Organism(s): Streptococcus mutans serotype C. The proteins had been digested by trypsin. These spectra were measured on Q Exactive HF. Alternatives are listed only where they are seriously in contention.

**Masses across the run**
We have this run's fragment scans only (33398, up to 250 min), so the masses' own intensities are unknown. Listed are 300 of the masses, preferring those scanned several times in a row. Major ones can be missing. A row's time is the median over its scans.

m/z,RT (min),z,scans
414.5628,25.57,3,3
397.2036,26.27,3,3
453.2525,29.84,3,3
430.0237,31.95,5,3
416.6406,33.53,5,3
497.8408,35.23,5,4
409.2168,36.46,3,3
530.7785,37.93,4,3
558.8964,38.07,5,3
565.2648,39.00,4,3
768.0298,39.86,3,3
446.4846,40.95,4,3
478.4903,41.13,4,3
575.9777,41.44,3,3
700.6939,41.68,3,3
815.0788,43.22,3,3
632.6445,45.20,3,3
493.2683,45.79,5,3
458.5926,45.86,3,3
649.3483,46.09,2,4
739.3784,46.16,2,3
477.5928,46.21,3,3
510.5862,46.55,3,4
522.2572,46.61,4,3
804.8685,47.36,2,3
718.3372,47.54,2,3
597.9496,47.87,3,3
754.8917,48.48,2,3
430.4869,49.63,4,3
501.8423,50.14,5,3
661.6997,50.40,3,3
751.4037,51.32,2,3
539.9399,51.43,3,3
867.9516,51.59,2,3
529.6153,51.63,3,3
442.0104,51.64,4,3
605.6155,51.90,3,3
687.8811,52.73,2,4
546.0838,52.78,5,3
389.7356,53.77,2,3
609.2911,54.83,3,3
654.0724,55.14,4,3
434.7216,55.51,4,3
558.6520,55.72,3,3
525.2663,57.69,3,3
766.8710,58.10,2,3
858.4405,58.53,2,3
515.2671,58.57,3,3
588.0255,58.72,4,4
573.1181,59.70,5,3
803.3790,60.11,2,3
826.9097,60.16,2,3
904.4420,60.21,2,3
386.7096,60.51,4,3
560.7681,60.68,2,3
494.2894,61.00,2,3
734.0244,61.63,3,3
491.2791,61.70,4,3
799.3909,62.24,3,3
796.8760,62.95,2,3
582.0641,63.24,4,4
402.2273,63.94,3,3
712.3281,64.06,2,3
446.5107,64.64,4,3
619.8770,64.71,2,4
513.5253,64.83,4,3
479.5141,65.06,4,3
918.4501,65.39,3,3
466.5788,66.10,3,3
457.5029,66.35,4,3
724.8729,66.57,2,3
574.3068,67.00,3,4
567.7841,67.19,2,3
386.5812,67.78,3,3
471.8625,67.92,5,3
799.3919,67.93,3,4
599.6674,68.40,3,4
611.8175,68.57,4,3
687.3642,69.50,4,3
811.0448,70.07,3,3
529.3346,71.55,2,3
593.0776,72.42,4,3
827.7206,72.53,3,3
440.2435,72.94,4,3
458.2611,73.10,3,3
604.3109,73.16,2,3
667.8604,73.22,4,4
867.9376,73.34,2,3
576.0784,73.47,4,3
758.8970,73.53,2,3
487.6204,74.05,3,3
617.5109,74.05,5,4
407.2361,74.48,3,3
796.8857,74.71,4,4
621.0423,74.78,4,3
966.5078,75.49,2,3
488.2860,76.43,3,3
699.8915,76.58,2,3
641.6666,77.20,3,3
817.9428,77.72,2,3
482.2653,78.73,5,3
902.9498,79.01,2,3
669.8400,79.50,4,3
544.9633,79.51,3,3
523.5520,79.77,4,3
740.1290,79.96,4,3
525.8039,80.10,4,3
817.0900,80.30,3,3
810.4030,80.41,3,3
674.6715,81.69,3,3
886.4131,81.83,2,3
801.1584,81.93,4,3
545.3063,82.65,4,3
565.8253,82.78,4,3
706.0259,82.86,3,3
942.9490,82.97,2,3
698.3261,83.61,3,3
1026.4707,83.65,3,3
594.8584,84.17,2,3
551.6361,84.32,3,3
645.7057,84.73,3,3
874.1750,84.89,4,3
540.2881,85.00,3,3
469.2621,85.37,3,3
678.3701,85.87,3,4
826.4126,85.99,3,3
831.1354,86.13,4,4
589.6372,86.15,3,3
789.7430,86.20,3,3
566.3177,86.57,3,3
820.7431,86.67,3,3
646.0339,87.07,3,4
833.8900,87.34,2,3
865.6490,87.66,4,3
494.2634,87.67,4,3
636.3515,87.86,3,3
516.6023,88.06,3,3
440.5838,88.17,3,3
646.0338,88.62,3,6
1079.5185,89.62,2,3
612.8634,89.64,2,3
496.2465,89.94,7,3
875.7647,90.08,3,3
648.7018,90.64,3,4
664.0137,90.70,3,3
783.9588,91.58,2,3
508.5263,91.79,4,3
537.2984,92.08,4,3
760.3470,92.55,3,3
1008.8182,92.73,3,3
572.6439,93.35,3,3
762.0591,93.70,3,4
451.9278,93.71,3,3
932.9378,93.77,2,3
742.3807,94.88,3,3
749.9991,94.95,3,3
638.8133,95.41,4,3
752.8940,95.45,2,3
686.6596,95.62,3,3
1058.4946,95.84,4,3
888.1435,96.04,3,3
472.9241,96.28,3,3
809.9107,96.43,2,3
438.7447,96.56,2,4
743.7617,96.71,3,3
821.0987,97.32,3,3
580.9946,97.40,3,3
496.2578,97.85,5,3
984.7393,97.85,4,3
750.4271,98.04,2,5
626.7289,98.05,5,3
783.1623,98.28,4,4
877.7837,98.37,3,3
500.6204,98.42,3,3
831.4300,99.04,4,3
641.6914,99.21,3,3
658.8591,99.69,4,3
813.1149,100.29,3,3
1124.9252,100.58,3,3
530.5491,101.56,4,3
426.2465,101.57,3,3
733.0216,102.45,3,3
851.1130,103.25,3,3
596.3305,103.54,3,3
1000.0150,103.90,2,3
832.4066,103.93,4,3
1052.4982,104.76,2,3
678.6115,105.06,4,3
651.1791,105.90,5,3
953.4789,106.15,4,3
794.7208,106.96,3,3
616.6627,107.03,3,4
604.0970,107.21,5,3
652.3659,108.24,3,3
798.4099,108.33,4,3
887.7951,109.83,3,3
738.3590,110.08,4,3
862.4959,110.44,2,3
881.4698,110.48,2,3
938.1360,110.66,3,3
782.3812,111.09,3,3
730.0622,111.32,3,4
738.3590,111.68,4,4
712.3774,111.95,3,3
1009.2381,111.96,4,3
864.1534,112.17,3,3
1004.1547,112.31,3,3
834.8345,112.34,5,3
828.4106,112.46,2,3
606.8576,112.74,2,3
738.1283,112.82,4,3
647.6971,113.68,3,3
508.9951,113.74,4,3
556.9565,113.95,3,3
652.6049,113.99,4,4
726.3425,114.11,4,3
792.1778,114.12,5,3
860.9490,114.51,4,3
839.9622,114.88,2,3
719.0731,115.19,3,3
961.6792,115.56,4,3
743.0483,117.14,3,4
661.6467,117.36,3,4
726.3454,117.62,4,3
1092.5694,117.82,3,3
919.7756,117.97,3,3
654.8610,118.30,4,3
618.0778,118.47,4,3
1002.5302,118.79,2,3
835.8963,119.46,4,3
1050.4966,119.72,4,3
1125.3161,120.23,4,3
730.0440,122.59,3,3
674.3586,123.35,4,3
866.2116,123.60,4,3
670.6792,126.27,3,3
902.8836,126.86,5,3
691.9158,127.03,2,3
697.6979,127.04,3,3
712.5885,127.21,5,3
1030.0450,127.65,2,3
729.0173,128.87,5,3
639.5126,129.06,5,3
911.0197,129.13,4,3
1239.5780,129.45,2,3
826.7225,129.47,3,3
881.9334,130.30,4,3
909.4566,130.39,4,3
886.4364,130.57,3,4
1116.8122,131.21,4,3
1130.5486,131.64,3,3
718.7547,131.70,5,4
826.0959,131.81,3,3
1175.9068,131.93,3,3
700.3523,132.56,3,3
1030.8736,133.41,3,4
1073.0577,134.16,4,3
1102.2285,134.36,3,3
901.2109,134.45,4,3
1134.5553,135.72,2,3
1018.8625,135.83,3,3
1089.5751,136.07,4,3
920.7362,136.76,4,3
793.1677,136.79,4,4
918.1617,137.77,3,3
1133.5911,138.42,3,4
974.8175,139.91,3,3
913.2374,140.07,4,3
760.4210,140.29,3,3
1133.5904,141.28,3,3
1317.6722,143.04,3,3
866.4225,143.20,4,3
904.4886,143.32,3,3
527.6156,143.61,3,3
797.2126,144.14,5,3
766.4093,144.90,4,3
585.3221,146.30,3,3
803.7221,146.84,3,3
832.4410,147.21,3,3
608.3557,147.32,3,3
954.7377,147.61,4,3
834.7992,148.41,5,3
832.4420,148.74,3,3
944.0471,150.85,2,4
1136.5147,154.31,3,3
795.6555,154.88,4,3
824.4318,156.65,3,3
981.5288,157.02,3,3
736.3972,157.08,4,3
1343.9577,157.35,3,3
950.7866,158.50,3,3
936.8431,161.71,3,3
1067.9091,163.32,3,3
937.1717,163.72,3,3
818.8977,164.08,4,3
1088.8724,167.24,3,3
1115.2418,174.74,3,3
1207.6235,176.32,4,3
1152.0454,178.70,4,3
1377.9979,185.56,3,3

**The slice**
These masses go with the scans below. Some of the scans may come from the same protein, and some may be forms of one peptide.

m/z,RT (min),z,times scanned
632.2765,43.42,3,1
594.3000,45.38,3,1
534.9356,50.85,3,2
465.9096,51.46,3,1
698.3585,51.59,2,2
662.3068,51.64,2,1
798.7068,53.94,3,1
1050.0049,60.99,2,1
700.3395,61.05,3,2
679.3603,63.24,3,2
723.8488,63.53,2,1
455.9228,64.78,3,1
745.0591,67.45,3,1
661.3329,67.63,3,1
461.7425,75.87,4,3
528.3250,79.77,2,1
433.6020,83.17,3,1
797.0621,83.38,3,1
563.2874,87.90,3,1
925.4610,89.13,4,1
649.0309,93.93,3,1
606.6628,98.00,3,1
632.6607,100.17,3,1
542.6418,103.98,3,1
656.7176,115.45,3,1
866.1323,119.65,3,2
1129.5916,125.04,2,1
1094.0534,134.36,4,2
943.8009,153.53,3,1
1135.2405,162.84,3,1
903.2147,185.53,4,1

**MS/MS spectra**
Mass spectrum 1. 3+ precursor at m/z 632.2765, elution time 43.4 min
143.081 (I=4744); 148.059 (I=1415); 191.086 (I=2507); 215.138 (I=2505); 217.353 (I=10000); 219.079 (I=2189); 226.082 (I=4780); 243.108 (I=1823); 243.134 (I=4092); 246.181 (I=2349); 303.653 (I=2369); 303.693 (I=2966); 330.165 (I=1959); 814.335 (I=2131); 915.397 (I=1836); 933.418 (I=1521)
Annotation: {"y_1": 148.059, "a_2": 215.138, "b_2": 243.134, "b_3": 330.165, "b_7-NH3": 814.335, "y_8-H2O": 915.397, "y_8": 933.418}
Rank 1: LESMQNQMEGVKEENE
Chance of being right: 90%

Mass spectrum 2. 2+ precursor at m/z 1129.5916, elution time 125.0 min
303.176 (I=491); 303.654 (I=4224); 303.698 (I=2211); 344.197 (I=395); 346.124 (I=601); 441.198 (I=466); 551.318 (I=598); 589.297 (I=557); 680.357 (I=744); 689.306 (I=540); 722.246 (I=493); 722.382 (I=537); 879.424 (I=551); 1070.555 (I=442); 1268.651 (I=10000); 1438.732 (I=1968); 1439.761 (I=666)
Annotation: {"b_3-H2O": 344.197, "internal TDE": 346.124, "y_5": 551.318, "internal PTYQV": 589.297, "y_6": 680.357, "b_6-H2O": 689.306, "y_9": 1070.555, "y_11": 1268.651, "y_13": 1438.732}
Rank 1: FTITDELGIPTYQVEGSIFK
Chance of being right: 90%

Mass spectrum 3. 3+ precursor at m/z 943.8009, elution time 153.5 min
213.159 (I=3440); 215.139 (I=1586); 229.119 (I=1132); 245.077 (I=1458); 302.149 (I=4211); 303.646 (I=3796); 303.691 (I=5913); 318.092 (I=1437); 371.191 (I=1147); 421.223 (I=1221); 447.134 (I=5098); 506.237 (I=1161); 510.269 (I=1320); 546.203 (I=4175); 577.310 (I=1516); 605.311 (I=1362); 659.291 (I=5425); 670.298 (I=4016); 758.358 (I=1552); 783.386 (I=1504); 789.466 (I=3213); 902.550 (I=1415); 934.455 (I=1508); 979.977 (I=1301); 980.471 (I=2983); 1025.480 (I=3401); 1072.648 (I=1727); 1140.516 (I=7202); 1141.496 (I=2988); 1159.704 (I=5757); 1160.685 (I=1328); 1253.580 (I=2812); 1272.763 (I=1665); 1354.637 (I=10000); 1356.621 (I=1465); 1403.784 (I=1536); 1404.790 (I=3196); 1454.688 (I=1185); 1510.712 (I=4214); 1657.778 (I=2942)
Annotation: {"internal VL": 213.159, "internal TI": 215.139, "internal EV": 229.119, "internal DE": 245.077, "internal PGF": 302.149, "b_3": 318.092, "b_4": 447.134, "internal PGFFG": 506.237, "y_4": 510.269, "b_5": 546.203, "internal PGFFGV": 605.311, "b_6": 659.291, "y_5": 670.298, "b_7": 758.358, "y_6": 783.386, "y_17²⁺": 979.977, "y_17²⁺ M+1": 980.471, "y_8": 1025.480, "y_9": 1140.516, "y_10": 1253.580, "y_11": 1354.637, "y_13": 1510.712, "y_14": 1657.778}
Rank 1: DSDEVLVIPGFFGVTIDNQIC[Carbamidomethyl]TFSR
Chance of being right: 99%

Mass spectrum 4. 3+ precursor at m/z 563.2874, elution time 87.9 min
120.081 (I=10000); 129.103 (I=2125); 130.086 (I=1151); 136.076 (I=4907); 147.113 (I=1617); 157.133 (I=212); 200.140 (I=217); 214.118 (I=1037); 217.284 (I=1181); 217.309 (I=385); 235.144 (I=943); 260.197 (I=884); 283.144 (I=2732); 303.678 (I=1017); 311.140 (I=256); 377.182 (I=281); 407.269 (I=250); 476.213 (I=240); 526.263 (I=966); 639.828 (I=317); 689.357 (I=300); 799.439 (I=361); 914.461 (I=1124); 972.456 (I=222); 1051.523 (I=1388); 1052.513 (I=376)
Annotation: {"immonium F": 120.081, "y_1-H2O": 129.103, "y_1-NH3": 130.086, "immonium Y": 136.076, "y_1": 147.113, "internal VN": 214.118, "y_2": 260.197, "a_2": 283.144, "b_2": 311.140, "internal YVN": 377.182, "y_3": 407.269, "y_9²⁺": 526.263, "y_11²⁺": 639.828, "y_12²⁺": 689.357, "y_7": 799.439, "y_8": 914.461, "y_9": 1051.523}
Rank 1: FYVNLHDGSTFFLK
Chance of being right: 99%

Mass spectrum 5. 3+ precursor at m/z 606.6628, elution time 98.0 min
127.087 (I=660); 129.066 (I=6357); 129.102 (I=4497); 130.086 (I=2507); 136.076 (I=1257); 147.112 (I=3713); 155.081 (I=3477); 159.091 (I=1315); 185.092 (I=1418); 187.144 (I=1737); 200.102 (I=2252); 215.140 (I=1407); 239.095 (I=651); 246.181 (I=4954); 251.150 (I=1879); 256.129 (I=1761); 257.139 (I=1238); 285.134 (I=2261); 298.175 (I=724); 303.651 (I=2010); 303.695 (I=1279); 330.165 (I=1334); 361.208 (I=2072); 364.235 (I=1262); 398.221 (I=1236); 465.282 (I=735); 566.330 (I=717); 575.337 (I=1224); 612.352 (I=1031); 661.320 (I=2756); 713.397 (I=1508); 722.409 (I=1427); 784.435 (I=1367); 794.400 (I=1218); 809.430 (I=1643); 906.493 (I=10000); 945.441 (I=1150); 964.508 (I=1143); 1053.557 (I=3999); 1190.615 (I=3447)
Annotation: {"b_2": 129.066, "y_1-H2O": 129.102, "y_1-NH3": 130.086, "y_1": 147.112, "internal PS": 185.092, "internal TL-CO": 187.144, "b_3": 200.102, "internal TL": 215.140, "y_2": 246.181, "internal LH": 251.150, "internal HF-CO": 257.139, "internal HF": 285.134, "internal TID": 330.165, "y_3": 361.208, "internal LLH": 364.235, "internal TLLH": 465.282, "y_5": 575.337, "internal PSFTID": 661.320, "y_6": 722.409, "y_7": 809.430, "y_8": 906.493, "y_9": 1053.557, "y_10": 1190.615}
Rank 1: GAATTLLHFPSFTIDVK
Chance of being right: 99%

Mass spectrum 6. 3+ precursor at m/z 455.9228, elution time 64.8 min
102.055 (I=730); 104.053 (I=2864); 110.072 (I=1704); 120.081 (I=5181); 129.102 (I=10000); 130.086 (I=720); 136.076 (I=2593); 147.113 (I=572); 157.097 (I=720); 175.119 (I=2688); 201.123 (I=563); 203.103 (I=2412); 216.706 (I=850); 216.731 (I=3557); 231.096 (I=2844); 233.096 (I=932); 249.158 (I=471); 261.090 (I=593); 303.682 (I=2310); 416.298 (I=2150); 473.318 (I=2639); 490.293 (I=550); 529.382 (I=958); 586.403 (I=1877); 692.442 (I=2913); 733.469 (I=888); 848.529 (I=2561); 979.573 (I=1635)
Annotation: {"immonium E": 102.055, "immonium M": 104.053, "a_2": 129.102, "immonium Y": 136.076, "b_2": 157.097, "y_1": 175.119, "internal VT": 201.123, "internal TE-CO": 203.103, "internal TE": 231.096, "internal EM-CO": 233.096, "internal EM": 261.090, "y_3": 416.298, "y_8²⁺": 490.293, "y_4": 529.382, "y_5": 692.442, "y_7": 848.529, "y_8": 979.573}
Rank 1: GVTEMGVYLLKR
Chance of being right: 99%

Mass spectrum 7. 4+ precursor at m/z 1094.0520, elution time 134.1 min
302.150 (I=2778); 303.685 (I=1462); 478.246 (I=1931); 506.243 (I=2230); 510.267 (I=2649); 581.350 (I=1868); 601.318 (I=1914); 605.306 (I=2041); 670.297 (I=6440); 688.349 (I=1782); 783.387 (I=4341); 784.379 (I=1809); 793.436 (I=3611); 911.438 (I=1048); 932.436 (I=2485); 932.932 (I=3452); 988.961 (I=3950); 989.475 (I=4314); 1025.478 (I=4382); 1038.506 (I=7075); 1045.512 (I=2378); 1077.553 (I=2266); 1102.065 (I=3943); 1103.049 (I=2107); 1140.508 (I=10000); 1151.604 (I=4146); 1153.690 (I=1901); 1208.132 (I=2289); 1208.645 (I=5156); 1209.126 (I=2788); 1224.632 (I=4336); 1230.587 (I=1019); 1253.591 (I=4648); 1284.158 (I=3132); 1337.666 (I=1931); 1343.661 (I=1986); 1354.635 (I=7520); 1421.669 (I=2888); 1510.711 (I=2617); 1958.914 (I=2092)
Against scan 3, this peptide measures about 1543.80 Da heavier. Shared peaks include that scan's y_4, y_5, y_6, y_8, y_9, y_10, y_11 and y_13.
Annotation: {"internal PGF": 302.150, "y_4": 510.267, "internal PGFFGV": 605.306, "y_5": 670.297, "y_6": 783.387, "y_7": 911.438, "y_8": 1025.478, "b_18²⁺": 1045.512, "y_19-NH3²⁺": 1077.553, "b_19²⁺": 1102.065, "y_9": 1140.508, "b_20²⁺": 1151.604, "b_21²⁺": 1208.132, "y_10": 1253.591, "y_11": 1354.635, "y_13": 1510.711, "y_17": 1958.914}
Rank 1: IIPSSYDKLEELRDSDEVLVIPGFFGVTIDNQIC[Carbamidomethyl]TFSR
Chance of being right: 90%

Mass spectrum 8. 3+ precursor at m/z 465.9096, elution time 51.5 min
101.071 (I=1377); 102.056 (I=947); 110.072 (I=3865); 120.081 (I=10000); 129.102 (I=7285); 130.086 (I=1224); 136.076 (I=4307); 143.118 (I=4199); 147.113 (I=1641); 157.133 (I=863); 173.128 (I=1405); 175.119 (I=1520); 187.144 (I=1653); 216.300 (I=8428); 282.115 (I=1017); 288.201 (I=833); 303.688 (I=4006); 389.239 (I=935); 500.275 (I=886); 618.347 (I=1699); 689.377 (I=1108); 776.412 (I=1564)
Annotation: {"immonium Q": 101.071, "immonium E": 102.056, "immonium F": 120.081, "y_1-H2O": 129.102, "y_1-NH3": 130.086, "y_1": 147.113, "y_3": 389.239, "y_4-NH3": 500.275, "y_5": 618.347, "y_6": 689.377, "y_7": 776.412}
Rank 1: FGGSSLASATQLEK
Chance of being right: 90%

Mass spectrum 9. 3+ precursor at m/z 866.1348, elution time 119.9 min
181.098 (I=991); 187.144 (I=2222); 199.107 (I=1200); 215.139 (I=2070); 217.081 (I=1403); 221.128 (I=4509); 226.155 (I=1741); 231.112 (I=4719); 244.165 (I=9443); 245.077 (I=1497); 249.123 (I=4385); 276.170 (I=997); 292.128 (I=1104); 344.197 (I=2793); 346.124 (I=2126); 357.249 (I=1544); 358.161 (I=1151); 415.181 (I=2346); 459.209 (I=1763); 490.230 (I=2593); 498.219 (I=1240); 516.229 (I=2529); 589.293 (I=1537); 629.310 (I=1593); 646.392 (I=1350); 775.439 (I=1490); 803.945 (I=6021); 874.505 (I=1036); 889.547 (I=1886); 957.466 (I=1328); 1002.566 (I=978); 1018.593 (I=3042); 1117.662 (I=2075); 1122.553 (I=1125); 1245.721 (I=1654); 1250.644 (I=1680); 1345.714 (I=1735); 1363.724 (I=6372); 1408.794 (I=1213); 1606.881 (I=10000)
Compared with scan 2, the neutral mass is about 338.21 Da heavier. Moved by the same mass: that scan's y_5 to 889.547 (y_8 here), y_6 to 1018.593 (y_9 here), y_9 to 1408.794 (y_12 here), y_11 to 1606.881 (y_14 here).
Annotation: {"internal PT-H2O": 181.098, "internal TI-CO": 187.144, "internal PT": 199.107, "internal TI": 215.139, "internal TD": 217.081, "a_2": 221.128, "y_2-H2O": 226.155, "b_2-H2O": 231.112, "y_2": 244.165, "internal DE": 245.077, "b_2": 249.123, "internal FK": 276.170, "internal YQ": 292.128, "b_3-H2O": 344.197, "internal TDE": 346.124, "y_3": 357.249, "internal DEL": 358.161, "internal DELG": 415.181, "internal ITDE": 459.209, "internal PTYQ": 490.230, "internal PTYQV": 589.293, "y_14²⁺": 803.945, "y_8": 889.547, "y_9": 1018.593, "y_10": 1117.662, "y_11": 1245.721, "y_12": 1408.794, "y_14": 1606.881}
Rank 1: FTITDELGIPTYQVEGSIFKIPK
Chance of being right: 90%

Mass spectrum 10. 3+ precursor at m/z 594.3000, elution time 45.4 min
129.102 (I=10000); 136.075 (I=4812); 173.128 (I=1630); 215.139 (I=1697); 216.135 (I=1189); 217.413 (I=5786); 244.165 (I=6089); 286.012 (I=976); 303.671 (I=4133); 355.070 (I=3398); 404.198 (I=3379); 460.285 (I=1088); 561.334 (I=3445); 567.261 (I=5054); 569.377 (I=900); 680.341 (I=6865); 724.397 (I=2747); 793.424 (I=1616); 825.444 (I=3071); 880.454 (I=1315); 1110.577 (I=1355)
Annotation: {"y_1-H2O": 129.102, "immonium Y": 136.075, "a_2": 215.139, "y_2": 244.165, "y_3": 404.198, "y_4": 567.261, "y_5": 680.341, "y_6": 793.424, "y_7": 880.454}
Rank 1: EIKNETGESLLYC[Carbamidomethyl]PK
Chance of being right: 90%
Looks chimeric with: KVEVSKDGLTYTATLR [z=3] - y_4 460.285, y_5 561.334, y_6 724.397, y_7 825.444, y_10 1110.577

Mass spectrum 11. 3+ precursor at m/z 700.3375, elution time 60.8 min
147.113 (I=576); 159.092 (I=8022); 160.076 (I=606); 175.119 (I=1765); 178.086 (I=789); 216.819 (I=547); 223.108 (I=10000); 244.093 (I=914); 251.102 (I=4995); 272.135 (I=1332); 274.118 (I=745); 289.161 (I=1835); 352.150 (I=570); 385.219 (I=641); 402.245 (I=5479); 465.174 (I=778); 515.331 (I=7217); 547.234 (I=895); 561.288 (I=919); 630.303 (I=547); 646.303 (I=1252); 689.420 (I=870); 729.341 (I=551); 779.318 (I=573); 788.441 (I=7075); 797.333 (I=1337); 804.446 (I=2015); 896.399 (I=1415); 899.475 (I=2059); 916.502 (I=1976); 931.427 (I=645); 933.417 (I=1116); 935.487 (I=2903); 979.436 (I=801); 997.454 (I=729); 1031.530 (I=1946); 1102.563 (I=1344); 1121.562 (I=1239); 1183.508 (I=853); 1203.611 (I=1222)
Annotation: {"immonium W": 159.092, "y_1": 175.119, "a_2": 223.108, "internal DQ": 244.093, "b_2": 251.102, "y_2-NH3": 272.135, "internal SW": 274.118, "y_2": 289.161, "b_3": 352.150, "y_3-NH3": 385.219, "y_3": 402.245, "y_4": 515.331, "b_7-H2O": 779.318, "y_6": 788.441, "b_7": 797.333, "b_8": 896.399, "y_7-NH3": 899.475, "y_7": 916.502, "b_9-H2O": 979.436, "b_9": 997.454, "y_8": 1031.530, "y_9": 1102.563, "b_11": 1183.508, "y_10": 1203.611}
Rank 1: SYTSDKDVTADQSWIINR
Chance of being right: 99%
Looks chimeric with: DYWMDAKETLK [z=2] - y_1 147.113, b_3 465.174, y_6 689.420, y_7 804.446, y_8 935.487, y_9 1121.562

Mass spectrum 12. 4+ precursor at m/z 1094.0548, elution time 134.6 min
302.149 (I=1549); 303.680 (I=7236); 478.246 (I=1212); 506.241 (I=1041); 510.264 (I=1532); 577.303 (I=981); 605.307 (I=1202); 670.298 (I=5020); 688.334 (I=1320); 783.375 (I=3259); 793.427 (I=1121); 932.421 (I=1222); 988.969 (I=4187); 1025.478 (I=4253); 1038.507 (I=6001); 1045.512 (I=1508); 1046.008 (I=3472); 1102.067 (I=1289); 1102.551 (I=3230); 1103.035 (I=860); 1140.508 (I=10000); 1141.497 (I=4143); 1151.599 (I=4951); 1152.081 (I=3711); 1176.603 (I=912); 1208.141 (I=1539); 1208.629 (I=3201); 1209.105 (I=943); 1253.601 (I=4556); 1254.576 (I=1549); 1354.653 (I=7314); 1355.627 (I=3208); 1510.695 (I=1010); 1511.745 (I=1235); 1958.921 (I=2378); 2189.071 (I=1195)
The same precursor as scan 7. The peaks in common include scan 7's y_4, y_5, y_6, y_8, y_9, y_10, y_11 and y_17.
Annotation: {"internal PGF": 302.149, "internal PGFFG": 506.241, "y_4": 510.264, "internal PGFFGV": 605.307, "y_5": 670.298, "y_6": 783.375, "y_8": 1025.478, "b_18²⁺": 1045.512, "b_18²⁺ M+1": 1046.008, "b_19²⁺": 1102.067, "y_9": 1140.508, "b_20²⁺": 1151.599, "b_21²⁺": 1208.141, "y_10": 1253.601, "y_11": 1354.653, "y_17": 1958.921}
Rank 1: IIPSSYDKLEELRDSDEVLVIPGFFGVTIDNQIC[Carbamidomethyl]TFSR
Chance of being right: 90%

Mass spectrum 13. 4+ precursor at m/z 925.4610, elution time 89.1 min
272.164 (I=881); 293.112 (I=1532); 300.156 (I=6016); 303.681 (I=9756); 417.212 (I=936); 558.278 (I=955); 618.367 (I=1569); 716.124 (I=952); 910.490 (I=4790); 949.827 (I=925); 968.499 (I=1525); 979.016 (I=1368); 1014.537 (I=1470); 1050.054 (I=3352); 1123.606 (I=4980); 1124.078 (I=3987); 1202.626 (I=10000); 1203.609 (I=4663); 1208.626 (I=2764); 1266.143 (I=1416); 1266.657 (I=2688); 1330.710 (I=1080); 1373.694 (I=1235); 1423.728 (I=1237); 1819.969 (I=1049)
Annotation: {"a_3": 272.164, "internal YE": 293.112, "b_3": 300.156, "internal PGVVHK": 618.367, "y_16²⁺": 910.490, "y_8": 968.499, "y_17²⁺": 979.016, "y_18²⁺": 1014.537, "y_19²⁺": 1050.054, "y_20²⁺": 1123.606, "y_10": 1202.626, "y_22²⁺": 1208.626, "y_23²⁺": 1266.143, "y_11": 1330.710, "y_26²⁺": 1423.728, "y_16": 1819.969}
Rank 1: ADLYENFTDVDGIFAAHPGVVHKPHSISELTYR
Chance of being right: 90%

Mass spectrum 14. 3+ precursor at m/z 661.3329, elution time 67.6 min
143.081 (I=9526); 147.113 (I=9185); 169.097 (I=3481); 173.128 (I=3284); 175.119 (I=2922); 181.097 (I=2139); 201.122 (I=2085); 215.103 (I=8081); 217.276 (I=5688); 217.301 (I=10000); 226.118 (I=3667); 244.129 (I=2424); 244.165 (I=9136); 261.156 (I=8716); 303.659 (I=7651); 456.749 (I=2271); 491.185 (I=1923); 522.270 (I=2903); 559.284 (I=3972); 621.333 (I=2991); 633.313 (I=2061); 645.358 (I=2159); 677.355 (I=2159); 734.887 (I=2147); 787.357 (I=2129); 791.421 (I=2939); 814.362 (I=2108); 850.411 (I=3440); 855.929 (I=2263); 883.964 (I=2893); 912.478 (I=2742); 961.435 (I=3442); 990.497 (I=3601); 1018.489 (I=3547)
Annotation: {"b_2": 143.081, "y_1": 147.113, "a_3": 244.129, "y_2": 261.156, "internal NDFN": 491.185, "y_5": 621.333, "y_7": 850.411, "a_9": 990.497, "b_9": 1018.489}
Rank 1: AAEYDRLQALNDFNVNK via the M+1 peak
Chance of being right: 90%

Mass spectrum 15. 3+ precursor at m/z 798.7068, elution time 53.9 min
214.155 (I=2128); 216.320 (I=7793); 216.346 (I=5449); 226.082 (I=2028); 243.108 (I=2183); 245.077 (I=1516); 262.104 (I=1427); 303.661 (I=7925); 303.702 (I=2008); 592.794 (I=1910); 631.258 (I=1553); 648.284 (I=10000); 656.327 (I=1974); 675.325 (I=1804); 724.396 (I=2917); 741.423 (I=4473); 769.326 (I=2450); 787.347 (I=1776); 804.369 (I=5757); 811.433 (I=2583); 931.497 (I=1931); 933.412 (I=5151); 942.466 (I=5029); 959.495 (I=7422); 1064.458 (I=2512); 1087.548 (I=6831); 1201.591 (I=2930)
Annotation: {"a_2": 214.155, "internal QN": 243.108, "y_2-NH3": 245.077, "y_2": 262.104, "b_10-NH3²⁺": 592.794, "y_5-NH3": 631.258, "y_5": 648.284, "b_11-H2O²⁺": 656.327, "b_6-NH3": 724.396, "b_6": 741.423, "y_7-NH3": 787.347, "y_7": 804.369, "b_7-NH3": 811.433, "a_8": 931.497, "y_8": 933.412, "b_8-NH3": 942.466, "b_8": 959.495, "y_9": 1064.458, "b_9": 1087.548, "b_10": 1201.591}
Rank 1: QLTRLESMQNQMEGVKEENE via the M+1 peak
Chance of being right: 90%

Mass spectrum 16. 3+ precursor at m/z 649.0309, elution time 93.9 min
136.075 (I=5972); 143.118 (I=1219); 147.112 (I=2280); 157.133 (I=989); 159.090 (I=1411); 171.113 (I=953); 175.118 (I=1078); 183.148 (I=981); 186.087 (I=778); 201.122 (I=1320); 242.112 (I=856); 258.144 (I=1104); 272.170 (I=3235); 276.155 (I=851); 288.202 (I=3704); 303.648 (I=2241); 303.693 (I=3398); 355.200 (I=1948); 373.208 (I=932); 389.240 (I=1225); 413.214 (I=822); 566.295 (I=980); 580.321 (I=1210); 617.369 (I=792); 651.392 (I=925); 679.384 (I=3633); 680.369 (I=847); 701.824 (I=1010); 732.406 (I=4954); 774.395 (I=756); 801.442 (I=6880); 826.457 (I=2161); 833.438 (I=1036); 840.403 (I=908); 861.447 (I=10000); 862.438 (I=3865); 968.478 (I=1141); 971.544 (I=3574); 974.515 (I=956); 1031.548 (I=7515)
Annotation: {"immonium Y": 136.075, "internal LG-CO": 143.118, "y_1": 147.112, "internal LG": 171.113, "internal GQ": 186.087, "y_2-H2O": 258.144, "y_2": 276.155, "y_3": 389.240, "internal LGQN": 413.214, "b_5": 617.369, "b_6": 732.406, "y_7": 801.442, "b_15-H2O²⁺": 826.457, "b_7": 861.447, "y_9": 971.544, "b_8": 974.515, "b_9": 1031.548}
Rank 1: YRAIIDELGLGQNILEK
Chance of being right: 99%

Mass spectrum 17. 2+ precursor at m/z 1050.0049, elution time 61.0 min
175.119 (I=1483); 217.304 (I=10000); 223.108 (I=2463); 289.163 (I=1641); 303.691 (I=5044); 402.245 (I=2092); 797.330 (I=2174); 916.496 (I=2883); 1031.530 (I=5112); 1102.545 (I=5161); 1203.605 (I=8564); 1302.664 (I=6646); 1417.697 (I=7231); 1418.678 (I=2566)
Same neutral mass as scan 11, at another charge and at about the same time. The peaks in common include that scan's b_7, y_1, y_2, y_3, y_7, y_8, y_9 and y_10.
Annotation: {"y_1": 175.119, "a_2": 223.108, "y_2": 289.163, "y_3": 402.245, "b_7": 797.330, "y_7": 916.496, "y_8": 1031.530, "y_9": 1102.545, "y_10": 1203.605, "y_11": 1302.664, "y_12": 1417.697}
Rank 1: SYTSDKDVTADQSWIINR
Chance of being right: 99%

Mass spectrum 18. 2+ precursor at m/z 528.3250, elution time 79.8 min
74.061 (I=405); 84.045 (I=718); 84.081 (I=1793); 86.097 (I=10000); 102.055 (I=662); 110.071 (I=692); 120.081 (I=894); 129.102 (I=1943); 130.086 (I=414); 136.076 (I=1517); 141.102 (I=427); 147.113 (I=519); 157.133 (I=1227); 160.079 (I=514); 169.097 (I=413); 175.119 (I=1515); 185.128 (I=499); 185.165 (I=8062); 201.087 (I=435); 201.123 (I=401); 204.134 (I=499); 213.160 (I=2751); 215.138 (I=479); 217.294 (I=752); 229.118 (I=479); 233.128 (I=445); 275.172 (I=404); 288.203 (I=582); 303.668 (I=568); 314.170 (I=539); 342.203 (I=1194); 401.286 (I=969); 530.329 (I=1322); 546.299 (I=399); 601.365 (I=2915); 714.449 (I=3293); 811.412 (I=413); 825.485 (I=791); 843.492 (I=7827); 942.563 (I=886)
Annotation: {"immonium E-H2O": 84.045, "immonium L/I": 86.097, "immonium E": 102.055, "internal LA-CO": 157.133, "y_1": 175.119, "internal LA": 185.128, "a_2": 185.165, "internal AE": 201.087, "internal VE-CO": 201.123, "b_2": 213.160, "internal VE": 229.118, "y_2": 288.203, "internal ELA": 314.170, "b_3": 342.203, "y_3": 401.286, "y_4": 530.329, "y_5": 601.365, "y_6": 714.449, "y_7-H2O": 825.485, "y_7": 843.492, "y_8": 942.563}
Rank 1: LVELAEIIR
Chance of being right: 99%

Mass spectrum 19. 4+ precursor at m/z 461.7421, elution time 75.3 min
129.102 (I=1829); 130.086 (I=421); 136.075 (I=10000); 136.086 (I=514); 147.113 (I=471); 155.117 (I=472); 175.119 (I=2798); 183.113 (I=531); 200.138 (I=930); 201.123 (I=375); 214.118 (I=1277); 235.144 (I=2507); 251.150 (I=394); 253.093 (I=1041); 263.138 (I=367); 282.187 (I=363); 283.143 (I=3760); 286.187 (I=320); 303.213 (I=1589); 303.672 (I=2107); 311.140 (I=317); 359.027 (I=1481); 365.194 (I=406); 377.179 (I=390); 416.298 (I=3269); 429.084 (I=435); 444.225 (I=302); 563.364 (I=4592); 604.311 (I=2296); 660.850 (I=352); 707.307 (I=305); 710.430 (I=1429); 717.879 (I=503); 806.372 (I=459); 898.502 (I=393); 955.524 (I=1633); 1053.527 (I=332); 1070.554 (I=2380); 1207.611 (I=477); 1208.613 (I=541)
Against scan 4, this peptide measures about 156.10 Da heavier. Shared peaks include that scan's b_2. Shifted by that mass: that scan's y_1 to 303.213 (y_2 here), y_2 to 416.298 (y_3 here), y_3 to 563.364 (y_4 here), y_7 to 955.524 (y_8 here), y_8 to 1070.554 (y_9 here).
Annotation: {"immonium Y": 136.075, "y_1": 175.119, "y_3-NH3²⁺": 200.138, "internal VN": 214.118, "internal YV-CO": 235.144, "internal LH": 251.150, "internal HD": 253.093, "internal YV": 263.138, "y_4²⁺": 282.187, "a_2": 283.143, "y_2-NH3": 286.187, "y_2": 303.213, "b_2": 311.140, "internal NLH": 365.194, "internal YVN": 377.179, "y_3": 416.298, "y_4": 563.364, "y_10²⁺": 604.311, "y_11²⁺": 660.850, "y_5": 710.430, "y_12²⁺": 717.879, "y_7": 898.502, "y_8": 955.524, "y_9-NH3": 1053.527, "y_9": 1070.554, "y_10": 1207.611, "y_10 M+1": 1208.613}
Rank 1: FYVNLHDGSTFFLKR
Chance of being right: 99%

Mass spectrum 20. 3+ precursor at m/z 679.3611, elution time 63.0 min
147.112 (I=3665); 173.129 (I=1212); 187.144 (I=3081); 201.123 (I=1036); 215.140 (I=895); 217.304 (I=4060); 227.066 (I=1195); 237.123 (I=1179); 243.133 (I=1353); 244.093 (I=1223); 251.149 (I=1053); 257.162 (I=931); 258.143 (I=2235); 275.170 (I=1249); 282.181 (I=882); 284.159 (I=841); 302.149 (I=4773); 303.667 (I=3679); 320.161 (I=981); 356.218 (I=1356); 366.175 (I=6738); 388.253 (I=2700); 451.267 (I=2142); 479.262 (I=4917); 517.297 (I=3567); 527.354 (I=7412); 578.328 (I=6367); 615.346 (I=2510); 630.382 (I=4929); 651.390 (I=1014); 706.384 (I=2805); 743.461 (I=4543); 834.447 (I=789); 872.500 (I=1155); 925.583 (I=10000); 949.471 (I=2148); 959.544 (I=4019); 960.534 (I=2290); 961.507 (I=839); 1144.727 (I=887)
Annotation: {"y_1": 147.112, "a_2": 201.123, "internal EL-CO": 215.140, "internal EL": 243.133, "internal QD": 244.093, "internal HI": 251.149, "y_2-H2O": 257.162, "y_2-NH3": 258.143, "y_2": 275.170, "internal ELL": 356.218, "b_3": 366.175, "y_3": 388.253, "a_4": 451.267, "b_4": 479.262, "y_4": 517.297, "b_5": 578.328, "y_5": 630.382, "b_6": 706.384, "y_6": 743.461, "b_7": 834.447, "y_7": 872.500, "b_8": 949.471, "y_8": 959.544}
Rank 1: LDHIVQQDQSELLEIQK
Chance of being right: 99%

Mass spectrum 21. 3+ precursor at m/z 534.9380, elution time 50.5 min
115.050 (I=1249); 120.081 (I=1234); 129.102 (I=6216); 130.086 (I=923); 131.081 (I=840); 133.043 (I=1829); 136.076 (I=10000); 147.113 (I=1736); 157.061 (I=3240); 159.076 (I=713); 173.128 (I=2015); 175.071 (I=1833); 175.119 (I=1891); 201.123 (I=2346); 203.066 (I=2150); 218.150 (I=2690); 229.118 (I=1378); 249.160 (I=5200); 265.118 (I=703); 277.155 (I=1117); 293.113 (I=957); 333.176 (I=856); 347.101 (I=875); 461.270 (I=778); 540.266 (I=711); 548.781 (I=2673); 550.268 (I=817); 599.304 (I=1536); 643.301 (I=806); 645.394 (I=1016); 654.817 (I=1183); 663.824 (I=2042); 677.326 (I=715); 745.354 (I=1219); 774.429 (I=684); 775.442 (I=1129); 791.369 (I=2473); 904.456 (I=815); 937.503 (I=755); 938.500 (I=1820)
Annotation: {"immonium F": 120.081, "internal SA-CO": 131.081, "immonium Y": 136.076, "internal SA": 159.076, "y_1": 175.119, "a_2": 249.160, "internal YE-CO": 265.118, "b_2": 277.155, "internal YE": 293.113, "y_9-NH3²⁺": 540.266, "y_9²⁺": 548.781, "y_10²⁺": 599.304, "y_11-H2O²⁺": 654.817, "y_11²⁺": 663.824, "y_12²⁺": 745.354}
Rank 1: LYETPSAYAEFRR
Chance of being right: 90%
Looks chimeric with: SDIDAC[Carbamidomethyl]YEALKDAK [z=3] - y_1 147.113, b_2 203.066, y_2 218.150, y_3 333.176, y_4 461.270, y_6 645.394, y_8 937.503

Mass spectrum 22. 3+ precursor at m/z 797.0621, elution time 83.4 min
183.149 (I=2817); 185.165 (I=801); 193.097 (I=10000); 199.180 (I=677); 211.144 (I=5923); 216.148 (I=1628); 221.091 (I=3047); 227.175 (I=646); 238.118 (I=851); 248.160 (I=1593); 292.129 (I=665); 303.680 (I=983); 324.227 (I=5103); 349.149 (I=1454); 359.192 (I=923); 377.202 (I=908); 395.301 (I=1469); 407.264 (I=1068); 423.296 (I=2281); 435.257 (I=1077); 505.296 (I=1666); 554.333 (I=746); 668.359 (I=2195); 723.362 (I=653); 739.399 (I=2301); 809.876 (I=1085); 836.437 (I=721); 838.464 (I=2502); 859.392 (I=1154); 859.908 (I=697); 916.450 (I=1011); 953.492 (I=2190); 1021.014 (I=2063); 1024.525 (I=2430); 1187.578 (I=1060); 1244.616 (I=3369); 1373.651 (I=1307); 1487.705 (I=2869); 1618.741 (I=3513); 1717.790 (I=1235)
Annotation: {"internal PL-CO": 183.149, "a_2": 193.097, "internal LL-CO": 199.180, "internal PL": 211.144, "b_2": 221.091, "internal LL": 227.175, "y_2": 248.160, "internal YQ": 292.129, "internal PLL": 324.227, "b_3": 349.149, "y_3-H2O": 359.192, "y_3": 377.202, "internal PLLV": 423.296, "y_4": 505.296, "internal PLLVM": 554.333, "y_5": 668.359, "y_6": 739.399, "y_14²⁺": 809.876, "y_7": 838.464, "y_8": 953.492, "y_18²⁺": 1021.014, "y_9": 1024.525, "y_10": 1187.578, "y_11": 1244.616, "y_12": 1373.651, "y_13": 1487.705, "y_14": 1618.741, "y_15": 1717.790}
Rank 1: GYQPLLVMNEGYADVAYKETK
Chance of being right: 99%

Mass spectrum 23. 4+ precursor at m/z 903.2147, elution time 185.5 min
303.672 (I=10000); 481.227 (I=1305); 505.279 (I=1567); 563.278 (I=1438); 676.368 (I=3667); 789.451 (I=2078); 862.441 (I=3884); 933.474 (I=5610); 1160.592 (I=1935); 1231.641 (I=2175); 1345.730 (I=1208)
Annotation: {"y_4": 505.279, "b_5": 563.278, "b_6": 676.368, "b_7": 789.451, "y_8": 862.441, "y_9": 933.474, "y_11": 1160.592, "y_12": 1231.641}
Rank 1: ISAYQILLAQAQSMFANETNALANLANATAMLNK
Chance of being right: 60%

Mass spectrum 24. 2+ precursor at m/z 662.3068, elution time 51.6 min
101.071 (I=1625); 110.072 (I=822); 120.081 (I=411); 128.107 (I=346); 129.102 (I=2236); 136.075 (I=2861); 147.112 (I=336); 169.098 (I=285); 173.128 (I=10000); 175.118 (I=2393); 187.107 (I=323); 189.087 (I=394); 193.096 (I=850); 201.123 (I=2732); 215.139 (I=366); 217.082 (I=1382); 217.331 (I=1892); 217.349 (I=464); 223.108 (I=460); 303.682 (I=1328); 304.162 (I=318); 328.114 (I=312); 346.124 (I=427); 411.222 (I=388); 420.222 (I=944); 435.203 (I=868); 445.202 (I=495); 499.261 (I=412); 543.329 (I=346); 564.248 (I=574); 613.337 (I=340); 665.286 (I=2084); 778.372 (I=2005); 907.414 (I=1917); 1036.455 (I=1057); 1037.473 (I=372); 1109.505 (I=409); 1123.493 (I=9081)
Annotation: {"internal VS-H2O": 169.098, "a_2": 173.128, "y_1": 175.118, "internal VS": 187.107, "internal SE-CO": 189.087, "b_2": 201.123, "internal LT": 215.139, "internal SE": 217.082, "y_2": 304.162, "internal SEE-H2O": 328.114, "internal SEE": 346.124, "y_3": 435.203, "y_7-H2O²⁺": 445.202, "y_4": 564.248, "y_5": 665.286, "y_6": 778.372, "y_7": 907.414, "y_8": 1036.455, "y_9": 1123.493}
Rank 1: TVSEELTEMER
Chance of being right: 99%

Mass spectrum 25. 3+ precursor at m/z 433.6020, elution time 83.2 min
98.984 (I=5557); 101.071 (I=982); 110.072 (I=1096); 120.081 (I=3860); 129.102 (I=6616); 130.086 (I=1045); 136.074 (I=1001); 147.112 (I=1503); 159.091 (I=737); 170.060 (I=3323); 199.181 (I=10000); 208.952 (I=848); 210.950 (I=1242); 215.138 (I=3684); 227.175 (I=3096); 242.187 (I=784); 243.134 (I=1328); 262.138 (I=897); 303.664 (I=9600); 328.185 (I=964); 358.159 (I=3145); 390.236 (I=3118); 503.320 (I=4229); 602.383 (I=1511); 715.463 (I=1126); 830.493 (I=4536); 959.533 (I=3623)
Annotation: {"y_1-H2O": 129.102, "y_1-NH3": 130.086, "y_1": 147.112, "a_2": 199.181, "internal LE-CO": 215.138, "b_2": 227.175, "internal LK": 242.187, "internal LE": 243.134, "y_2": 262.138, "internal DLV": 328.185, "internal LED": 358.159, "y_3": 390.236, "y_4": 503.320, "y_5": 602.383, "y_6": 715.463, "y_7": 830.493, "y_8": 959.533}
Rank 1: LLLEDLVLKDK
Chance of being right: 99%

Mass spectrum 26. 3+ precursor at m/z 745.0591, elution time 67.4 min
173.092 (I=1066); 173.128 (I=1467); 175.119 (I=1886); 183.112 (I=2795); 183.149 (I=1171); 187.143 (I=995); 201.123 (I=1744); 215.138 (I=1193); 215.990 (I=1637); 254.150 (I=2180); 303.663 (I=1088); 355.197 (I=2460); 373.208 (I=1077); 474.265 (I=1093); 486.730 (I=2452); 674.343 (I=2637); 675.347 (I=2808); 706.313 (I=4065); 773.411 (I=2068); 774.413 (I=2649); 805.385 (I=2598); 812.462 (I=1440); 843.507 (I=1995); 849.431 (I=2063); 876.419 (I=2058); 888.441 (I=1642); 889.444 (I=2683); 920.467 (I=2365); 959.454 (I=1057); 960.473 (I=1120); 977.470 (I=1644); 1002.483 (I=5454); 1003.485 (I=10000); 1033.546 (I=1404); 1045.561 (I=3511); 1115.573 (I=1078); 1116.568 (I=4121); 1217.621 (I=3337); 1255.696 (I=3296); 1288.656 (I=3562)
Annotation: none made
Rank 1: no confident match

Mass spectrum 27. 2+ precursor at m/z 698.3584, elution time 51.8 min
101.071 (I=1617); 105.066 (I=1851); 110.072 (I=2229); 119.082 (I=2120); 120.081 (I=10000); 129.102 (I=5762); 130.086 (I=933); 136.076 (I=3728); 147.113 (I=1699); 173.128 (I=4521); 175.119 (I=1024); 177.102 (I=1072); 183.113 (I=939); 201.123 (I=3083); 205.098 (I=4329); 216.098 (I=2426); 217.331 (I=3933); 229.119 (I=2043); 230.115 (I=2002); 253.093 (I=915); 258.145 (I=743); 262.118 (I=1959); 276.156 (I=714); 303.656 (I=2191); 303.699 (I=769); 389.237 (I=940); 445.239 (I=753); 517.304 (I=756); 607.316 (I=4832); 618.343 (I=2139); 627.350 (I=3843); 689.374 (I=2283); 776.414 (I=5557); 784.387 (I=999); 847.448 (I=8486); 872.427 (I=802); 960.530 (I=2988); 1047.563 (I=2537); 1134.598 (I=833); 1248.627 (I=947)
Same neutral mass as scan 8, in a different charge state and at about the same time. Shared peaks include that scan's y_1, y_3, y_5, y_6 and y_7.
Annotation: {"immonium Q": 101.071, "immonium F": 120.081, "y_1-H2O": 129.102, "y_1-NH3": 130.086, "y_1": 147.113, "internal SL-CO": 173.128, "a_2": 177.102, "internal SL-H2O": 183.113, "internal SL": 201.123, "b_2": 205.098, "internal TQ": 230.115, "y_2-H2O": 258.145, "b_3": 262.118, "y_2": 276.156, "y_3": 389.237, "y_4": 517.304, "y_5": 618.343, "y_6": 689.374, "y_7": 776.414, "y_8": 847.448, "y_9": 960.530, "y_10": 1047.563, "y_11": 1134.598, "y_13": 1248.627}
Rank 1: FGGSSLASATQLEK
Chance of being right: 99%

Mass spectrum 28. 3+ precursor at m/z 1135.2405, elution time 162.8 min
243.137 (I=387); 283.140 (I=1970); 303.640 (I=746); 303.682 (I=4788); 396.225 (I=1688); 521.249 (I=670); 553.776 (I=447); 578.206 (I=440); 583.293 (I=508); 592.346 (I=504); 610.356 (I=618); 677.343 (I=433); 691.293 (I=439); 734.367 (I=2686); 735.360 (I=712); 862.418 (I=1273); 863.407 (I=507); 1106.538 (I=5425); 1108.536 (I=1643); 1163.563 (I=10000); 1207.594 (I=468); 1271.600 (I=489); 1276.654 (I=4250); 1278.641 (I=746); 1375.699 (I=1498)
Annotation: {"internal PNA": 283.140, "internal LPNA": 396.225, "y_4": 521.249, "y_10²⁺": 553.776, "b_6-H2O": 592.346, "b_6": 610.356, "y_6": 677.343, "y_7": 734.367, "y_8": 862.418, "y_10": 1106.538, "y_11": 1163.563, "b_11-H2O": 1207.594, "y_12": 1276.654, "y_13": 1375.699}
Rank 1: TLPNAIFTGFYLFDGEELVLGPFQGGVSC[Carbamidomethyl]VR
Chance of being right: 90%

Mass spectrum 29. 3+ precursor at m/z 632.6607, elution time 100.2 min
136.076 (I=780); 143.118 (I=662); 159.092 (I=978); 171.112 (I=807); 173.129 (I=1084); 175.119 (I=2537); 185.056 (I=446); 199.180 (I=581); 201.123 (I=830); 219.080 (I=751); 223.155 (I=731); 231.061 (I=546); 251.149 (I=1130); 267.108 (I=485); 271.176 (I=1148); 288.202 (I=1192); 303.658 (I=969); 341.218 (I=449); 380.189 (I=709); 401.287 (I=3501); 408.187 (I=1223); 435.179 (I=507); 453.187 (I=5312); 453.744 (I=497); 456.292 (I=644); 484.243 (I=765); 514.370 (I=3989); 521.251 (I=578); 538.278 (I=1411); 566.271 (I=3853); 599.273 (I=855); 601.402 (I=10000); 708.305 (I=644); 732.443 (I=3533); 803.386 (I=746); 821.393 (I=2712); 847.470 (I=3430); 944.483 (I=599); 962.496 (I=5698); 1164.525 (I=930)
Annotation: {"internal GI-CO": 143.118, "immonium W": 159.092, "internal GI": 171.112, "internal SI-CO": 173.129, "y_1": 175.119, "internal SI": 201.123, "internal MS": 219.080, "internal HI-CO": 223.155, "internal DD": 231.061, "internal HI": 251.149, "internal EH": 267.108, "y_2-NH3": 271.176, "y_2": 288.202, "y_3": 401.287, "b_3-H2O": 435.179, "b_3": 453.187, "internal PTGID": 484.243, "y_4": 514.370, "a_4": 538.278, "b_4": 566.271, "y_5": 601.402, "y_6": 732.443, "b_7-H2O": 803.386, "b_7": 821.393, "y_7": 847.470, "y_8-H2O": 944.483, "y_8": 962.496, "b_10": 1164.525}
Rank 1: WEHIPTGIDDMSIILR
Chance of being right: 99%

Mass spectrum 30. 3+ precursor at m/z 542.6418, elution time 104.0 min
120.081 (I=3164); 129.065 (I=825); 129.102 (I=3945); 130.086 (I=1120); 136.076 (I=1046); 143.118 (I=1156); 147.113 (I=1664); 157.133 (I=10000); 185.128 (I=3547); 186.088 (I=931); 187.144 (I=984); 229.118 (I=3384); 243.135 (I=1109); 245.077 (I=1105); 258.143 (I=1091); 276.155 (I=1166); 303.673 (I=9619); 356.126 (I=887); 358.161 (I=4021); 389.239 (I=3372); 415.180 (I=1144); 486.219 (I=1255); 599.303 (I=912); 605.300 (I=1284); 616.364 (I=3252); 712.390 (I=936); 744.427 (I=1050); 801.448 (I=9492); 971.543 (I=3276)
Against scan 16, this peptide measures about 319.17 Da lighter. The peaks in common include scan 16's y_1, y_2, y_3, y_7 and y_9. Shifted by that mass: scan 16's b_9 to 712.390 (b_7 here).
Annotation: {"y_1-H2O": 129.102, "y_1-NH3": 130.086, "y_1": 147.113, "a_2": 157.133, "b_2": 185.128, "internal GQ": 186.088, "internal ID": 229.118, "internal EL": 243.135, "internal DE": 245.077, "y_2-H2O": 258.143, "y_2": 276.155, "internal IDE": 358.161, "y_3": 389.239, "internal DELG": 415.180, "y_5": 616.364, "b_7": 712.390, "y_6": 744.427, "y_7": 801.448, "y_9": 971.543}
Rank 1: AIIDELGLGQNILEK
Chance of being right: 99%

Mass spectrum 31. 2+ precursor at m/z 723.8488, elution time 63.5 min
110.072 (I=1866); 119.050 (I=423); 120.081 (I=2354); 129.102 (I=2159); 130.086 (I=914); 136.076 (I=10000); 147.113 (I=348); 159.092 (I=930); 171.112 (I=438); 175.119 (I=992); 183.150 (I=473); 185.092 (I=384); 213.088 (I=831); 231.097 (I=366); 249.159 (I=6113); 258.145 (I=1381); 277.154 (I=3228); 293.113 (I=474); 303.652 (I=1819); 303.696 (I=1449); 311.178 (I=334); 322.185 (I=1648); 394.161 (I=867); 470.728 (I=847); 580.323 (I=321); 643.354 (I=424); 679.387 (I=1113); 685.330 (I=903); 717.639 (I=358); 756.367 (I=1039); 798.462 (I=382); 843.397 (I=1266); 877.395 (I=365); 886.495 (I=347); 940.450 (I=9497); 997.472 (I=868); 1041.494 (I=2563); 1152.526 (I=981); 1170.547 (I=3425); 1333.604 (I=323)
Against scan 21, the neutral mass is about 156.11 Da lighter. Shared peaks include scan 21's b_2 and y_1. Shifted by that mass, divided by the ion's charge: scan 21's y_9²⁺ to 470.728 (y_8²⁺ here).
Annotation: {"immonium F": 120.081, "immonium Y": 136.076, "y_1": 175.119, "internal PS": 185.092, "internal ET-H2O": 213.088, "internal ET": 231.097, "a_2": 249.159, "b_2": 277.154, "internal YE": 293.113, "y_2": 322.185, "internal YET": 394.161, "y_8²⁺": 470.728, "y_5": 685.330, "y_6": 756.367, "y_7": 843.397, "y_8": 940.450, "y_9": 1041.494, "y_10-H2O": 1152.526, "y_10": 1170.547, "y_11": 1333.604}
Rank 1: LYETPSAYAEFR
Chance of being right: 99%

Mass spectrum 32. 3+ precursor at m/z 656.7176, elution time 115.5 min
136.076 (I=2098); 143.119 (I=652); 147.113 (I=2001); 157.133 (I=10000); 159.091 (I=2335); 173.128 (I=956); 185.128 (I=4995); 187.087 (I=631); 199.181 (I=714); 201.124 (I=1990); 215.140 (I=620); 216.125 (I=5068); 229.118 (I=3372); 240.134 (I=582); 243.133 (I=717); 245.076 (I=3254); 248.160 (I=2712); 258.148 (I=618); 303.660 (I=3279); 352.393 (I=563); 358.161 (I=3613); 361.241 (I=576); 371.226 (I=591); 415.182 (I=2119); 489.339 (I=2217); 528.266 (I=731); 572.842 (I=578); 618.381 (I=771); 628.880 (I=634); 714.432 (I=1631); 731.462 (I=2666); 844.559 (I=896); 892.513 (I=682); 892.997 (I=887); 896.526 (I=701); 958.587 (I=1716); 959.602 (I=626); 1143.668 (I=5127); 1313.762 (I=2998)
Compared with scan 30, this peptide measures about 342.23 Da heavier. The peaks in common include that scan's b_2 and y_1. Shifted by that mass: that scan's y_2 to 618.381 (y_5 here), y_3 to 731.462 (y_6 here), y_5 to 958.587 (y_8 here), y_7 to 1143.668 (y_10 here), y_9 to 1313.762 (y_12 here).
Annotation: {"y_1": 147.113, "a_2": 157.133, "b_2": 185.128, "internal ID-CO": 201.124, "internal IT": 215.140, "internal ID": 229.118, "internal EL": 243.133, "internal DE": 245.076, "y_2": 248.160, "internal IDE": 358.161, "y_3": 361.241, "internal LEK": 371.226, "internal DELG": 415.182, "y_4": 489.339, "y_5": 618.381, "y_11²⁺": 628.880, "y_6-NH3": 714.432, "y_6": 731.462, "y_7": 844.559, "y_16²⁺": 892.513, "y_8": 958.587, "y_10": 1143.668, "y_12": 1313.762}
Rank 1: AIIDELGLGQNILEKITK
Chance of being right: 99%

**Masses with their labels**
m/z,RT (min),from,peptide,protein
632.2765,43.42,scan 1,LESMQNQMEGVKEENE,DUF1003 domain-containing protein (A0AAX1K3G9)
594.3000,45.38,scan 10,EIKNETGESLLYC[Carbamidomethyl]PK,"6-carboxy-5,6,7,8-tetrahydropterin synthase (Q8DUK8)"
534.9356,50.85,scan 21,LYETPSAYAEFRR,"6-carboxy-5,6,7,8-tetrahydropterin synthase (Q8DUK8)"
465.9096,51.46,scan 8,FGGSSLASATQLEK,akh
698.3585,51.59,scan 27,FGGSSLASATQLEK,akh
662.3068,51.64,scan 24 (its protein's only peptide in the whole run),TVSEELTEMER,histidine kinase (A0AAX1K2V2) (rests on one peptide)
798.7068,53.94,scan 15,QLTRLESMQNQMEGVKEENE via the M+1 peak,DUF1003 domain-containing protein (A0AAX1K3G9)
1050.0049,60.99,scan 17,SYTSDKDVTADQSWIINR,akh
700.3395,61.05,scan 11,SYTSDKDVTADQSWIINR,akh
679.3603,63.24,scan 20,LDHIVQQDQSELLEIQK,DUF1003 domain-containing protein (A0AAX1K3G9)
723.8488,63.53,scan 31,LYETPSAYAEFR,"6-carboxy-5,6,7,8-tetrahydropterin synthase (Q8DUK8)"
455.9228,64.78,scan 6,GVTEMGVYLLKR,Manganese transport regulator (A0AAX1K1T3)
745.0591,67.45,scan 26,no label,-
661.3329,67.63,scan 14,AAEYDRLQALNDFNVNK via the M+1 peak,DUF1003 domain-containing protein (A0AAX1K3G9)
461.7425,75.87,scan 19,FYVNLHDGSTFFLKR,LURP-one-related family protein (Q8DV58)
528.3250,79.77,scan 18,LVELAEIIR,galT
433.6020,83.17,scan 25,LLLEDLVLKDK,Manganese transport regulator (A0AAX1K1T3)
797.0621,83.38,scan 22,GYQPLLVMNEGYADVAYKETK,a variant or close relative of dnaI
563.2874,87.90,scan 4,FYVNLHDGSTFFLK,LURP-one-related family protein (Q8DV58)
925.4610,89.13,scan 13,ADLYENFTDVDGIFAAHPGVVHKPHSISELTYR,akh
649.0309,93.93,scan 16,YRAIIDELGLGQNILEK,akh
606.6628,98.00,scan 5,GAATTLLHFPSFTIDVK,dnaI
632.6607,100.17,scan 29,WEHIPTGIDDMSIILR,akh
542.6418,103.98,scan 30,AIIDELGLGQNILEK,akh
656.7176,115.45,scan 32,AIIDELGLGQNILEKITK,akh
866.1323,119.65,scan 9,FTITDELGIPTYQVEGSIFKIPK,LURP-one-related family protein (Q8DV58)
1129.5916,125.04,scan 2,FTITDELGIPTYQVEGSIFK,LURP-one-related family protein (Q8DV58)
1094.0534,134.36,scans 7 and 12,IIPSSYDKLEELRDSDEVLVIPGFFGVTIDNQIC[Carbamidomethyl]TFSR,akh
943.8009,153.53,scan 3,DSDEVLVIPGFFGVTIDNQIC[Carbamidomethyl]TFSR,akh
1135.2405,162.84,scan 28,TLPNAIFTGFYLFDGEELVLGPFQGGVSC[Carbamidomethyl]VR,GAF domain-containing protein (Q8DT15)
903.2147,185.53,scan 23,ISAYQILLAQAQSMFANETNALANLANATAMLNK (uncertain),"GAF domain-containing protein (Q8DT15), if the peptide is right"

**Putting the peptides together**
- Scans 1, 14, 15 and 20: 4 peptides of DUF1003 domain-containing protein (IGS65_001795, A0AAX1K3G9). These scans cover residues 176-192, 205-221 and 233-252 of its 252 residues.
- Scans 2, 4, 9 and 19: 4 peptides of LURP-one-related family protein (SMU_649, Q8DV58). These scans cover residues 17-39 and 65-79 of its 166 residues.
- Scans 3, 7, 8, 11, 12, 13, 16, 17, 27, 29, 30 and 32: 9 peptides of Aspartokinase (akh, Q8DSM8). These scans cover residues 6-19, 58-95, 159-196, 212-244 and 338-353 of its 452 residues.
- Scans 5 and 22: 2 peptides of Primosomal protein DnaI (dnaI, A0AAX1K212) or of its close relatives.
- Scans 6 and 25: 2 peptides of Manganese transport regulator (IGS65_008620, A0AAX1K1T3). These scans cover residues 45-55 and 146-157 of its 217 residues.
- Scans 10, 21 and 31: 3 peptides of 6-carboxy-5,6,7,8-tetrahydropterin synthase (SMU_917c, Q8DUK8). These scans cover residues 7-21 and 130-142 of its 148 residues.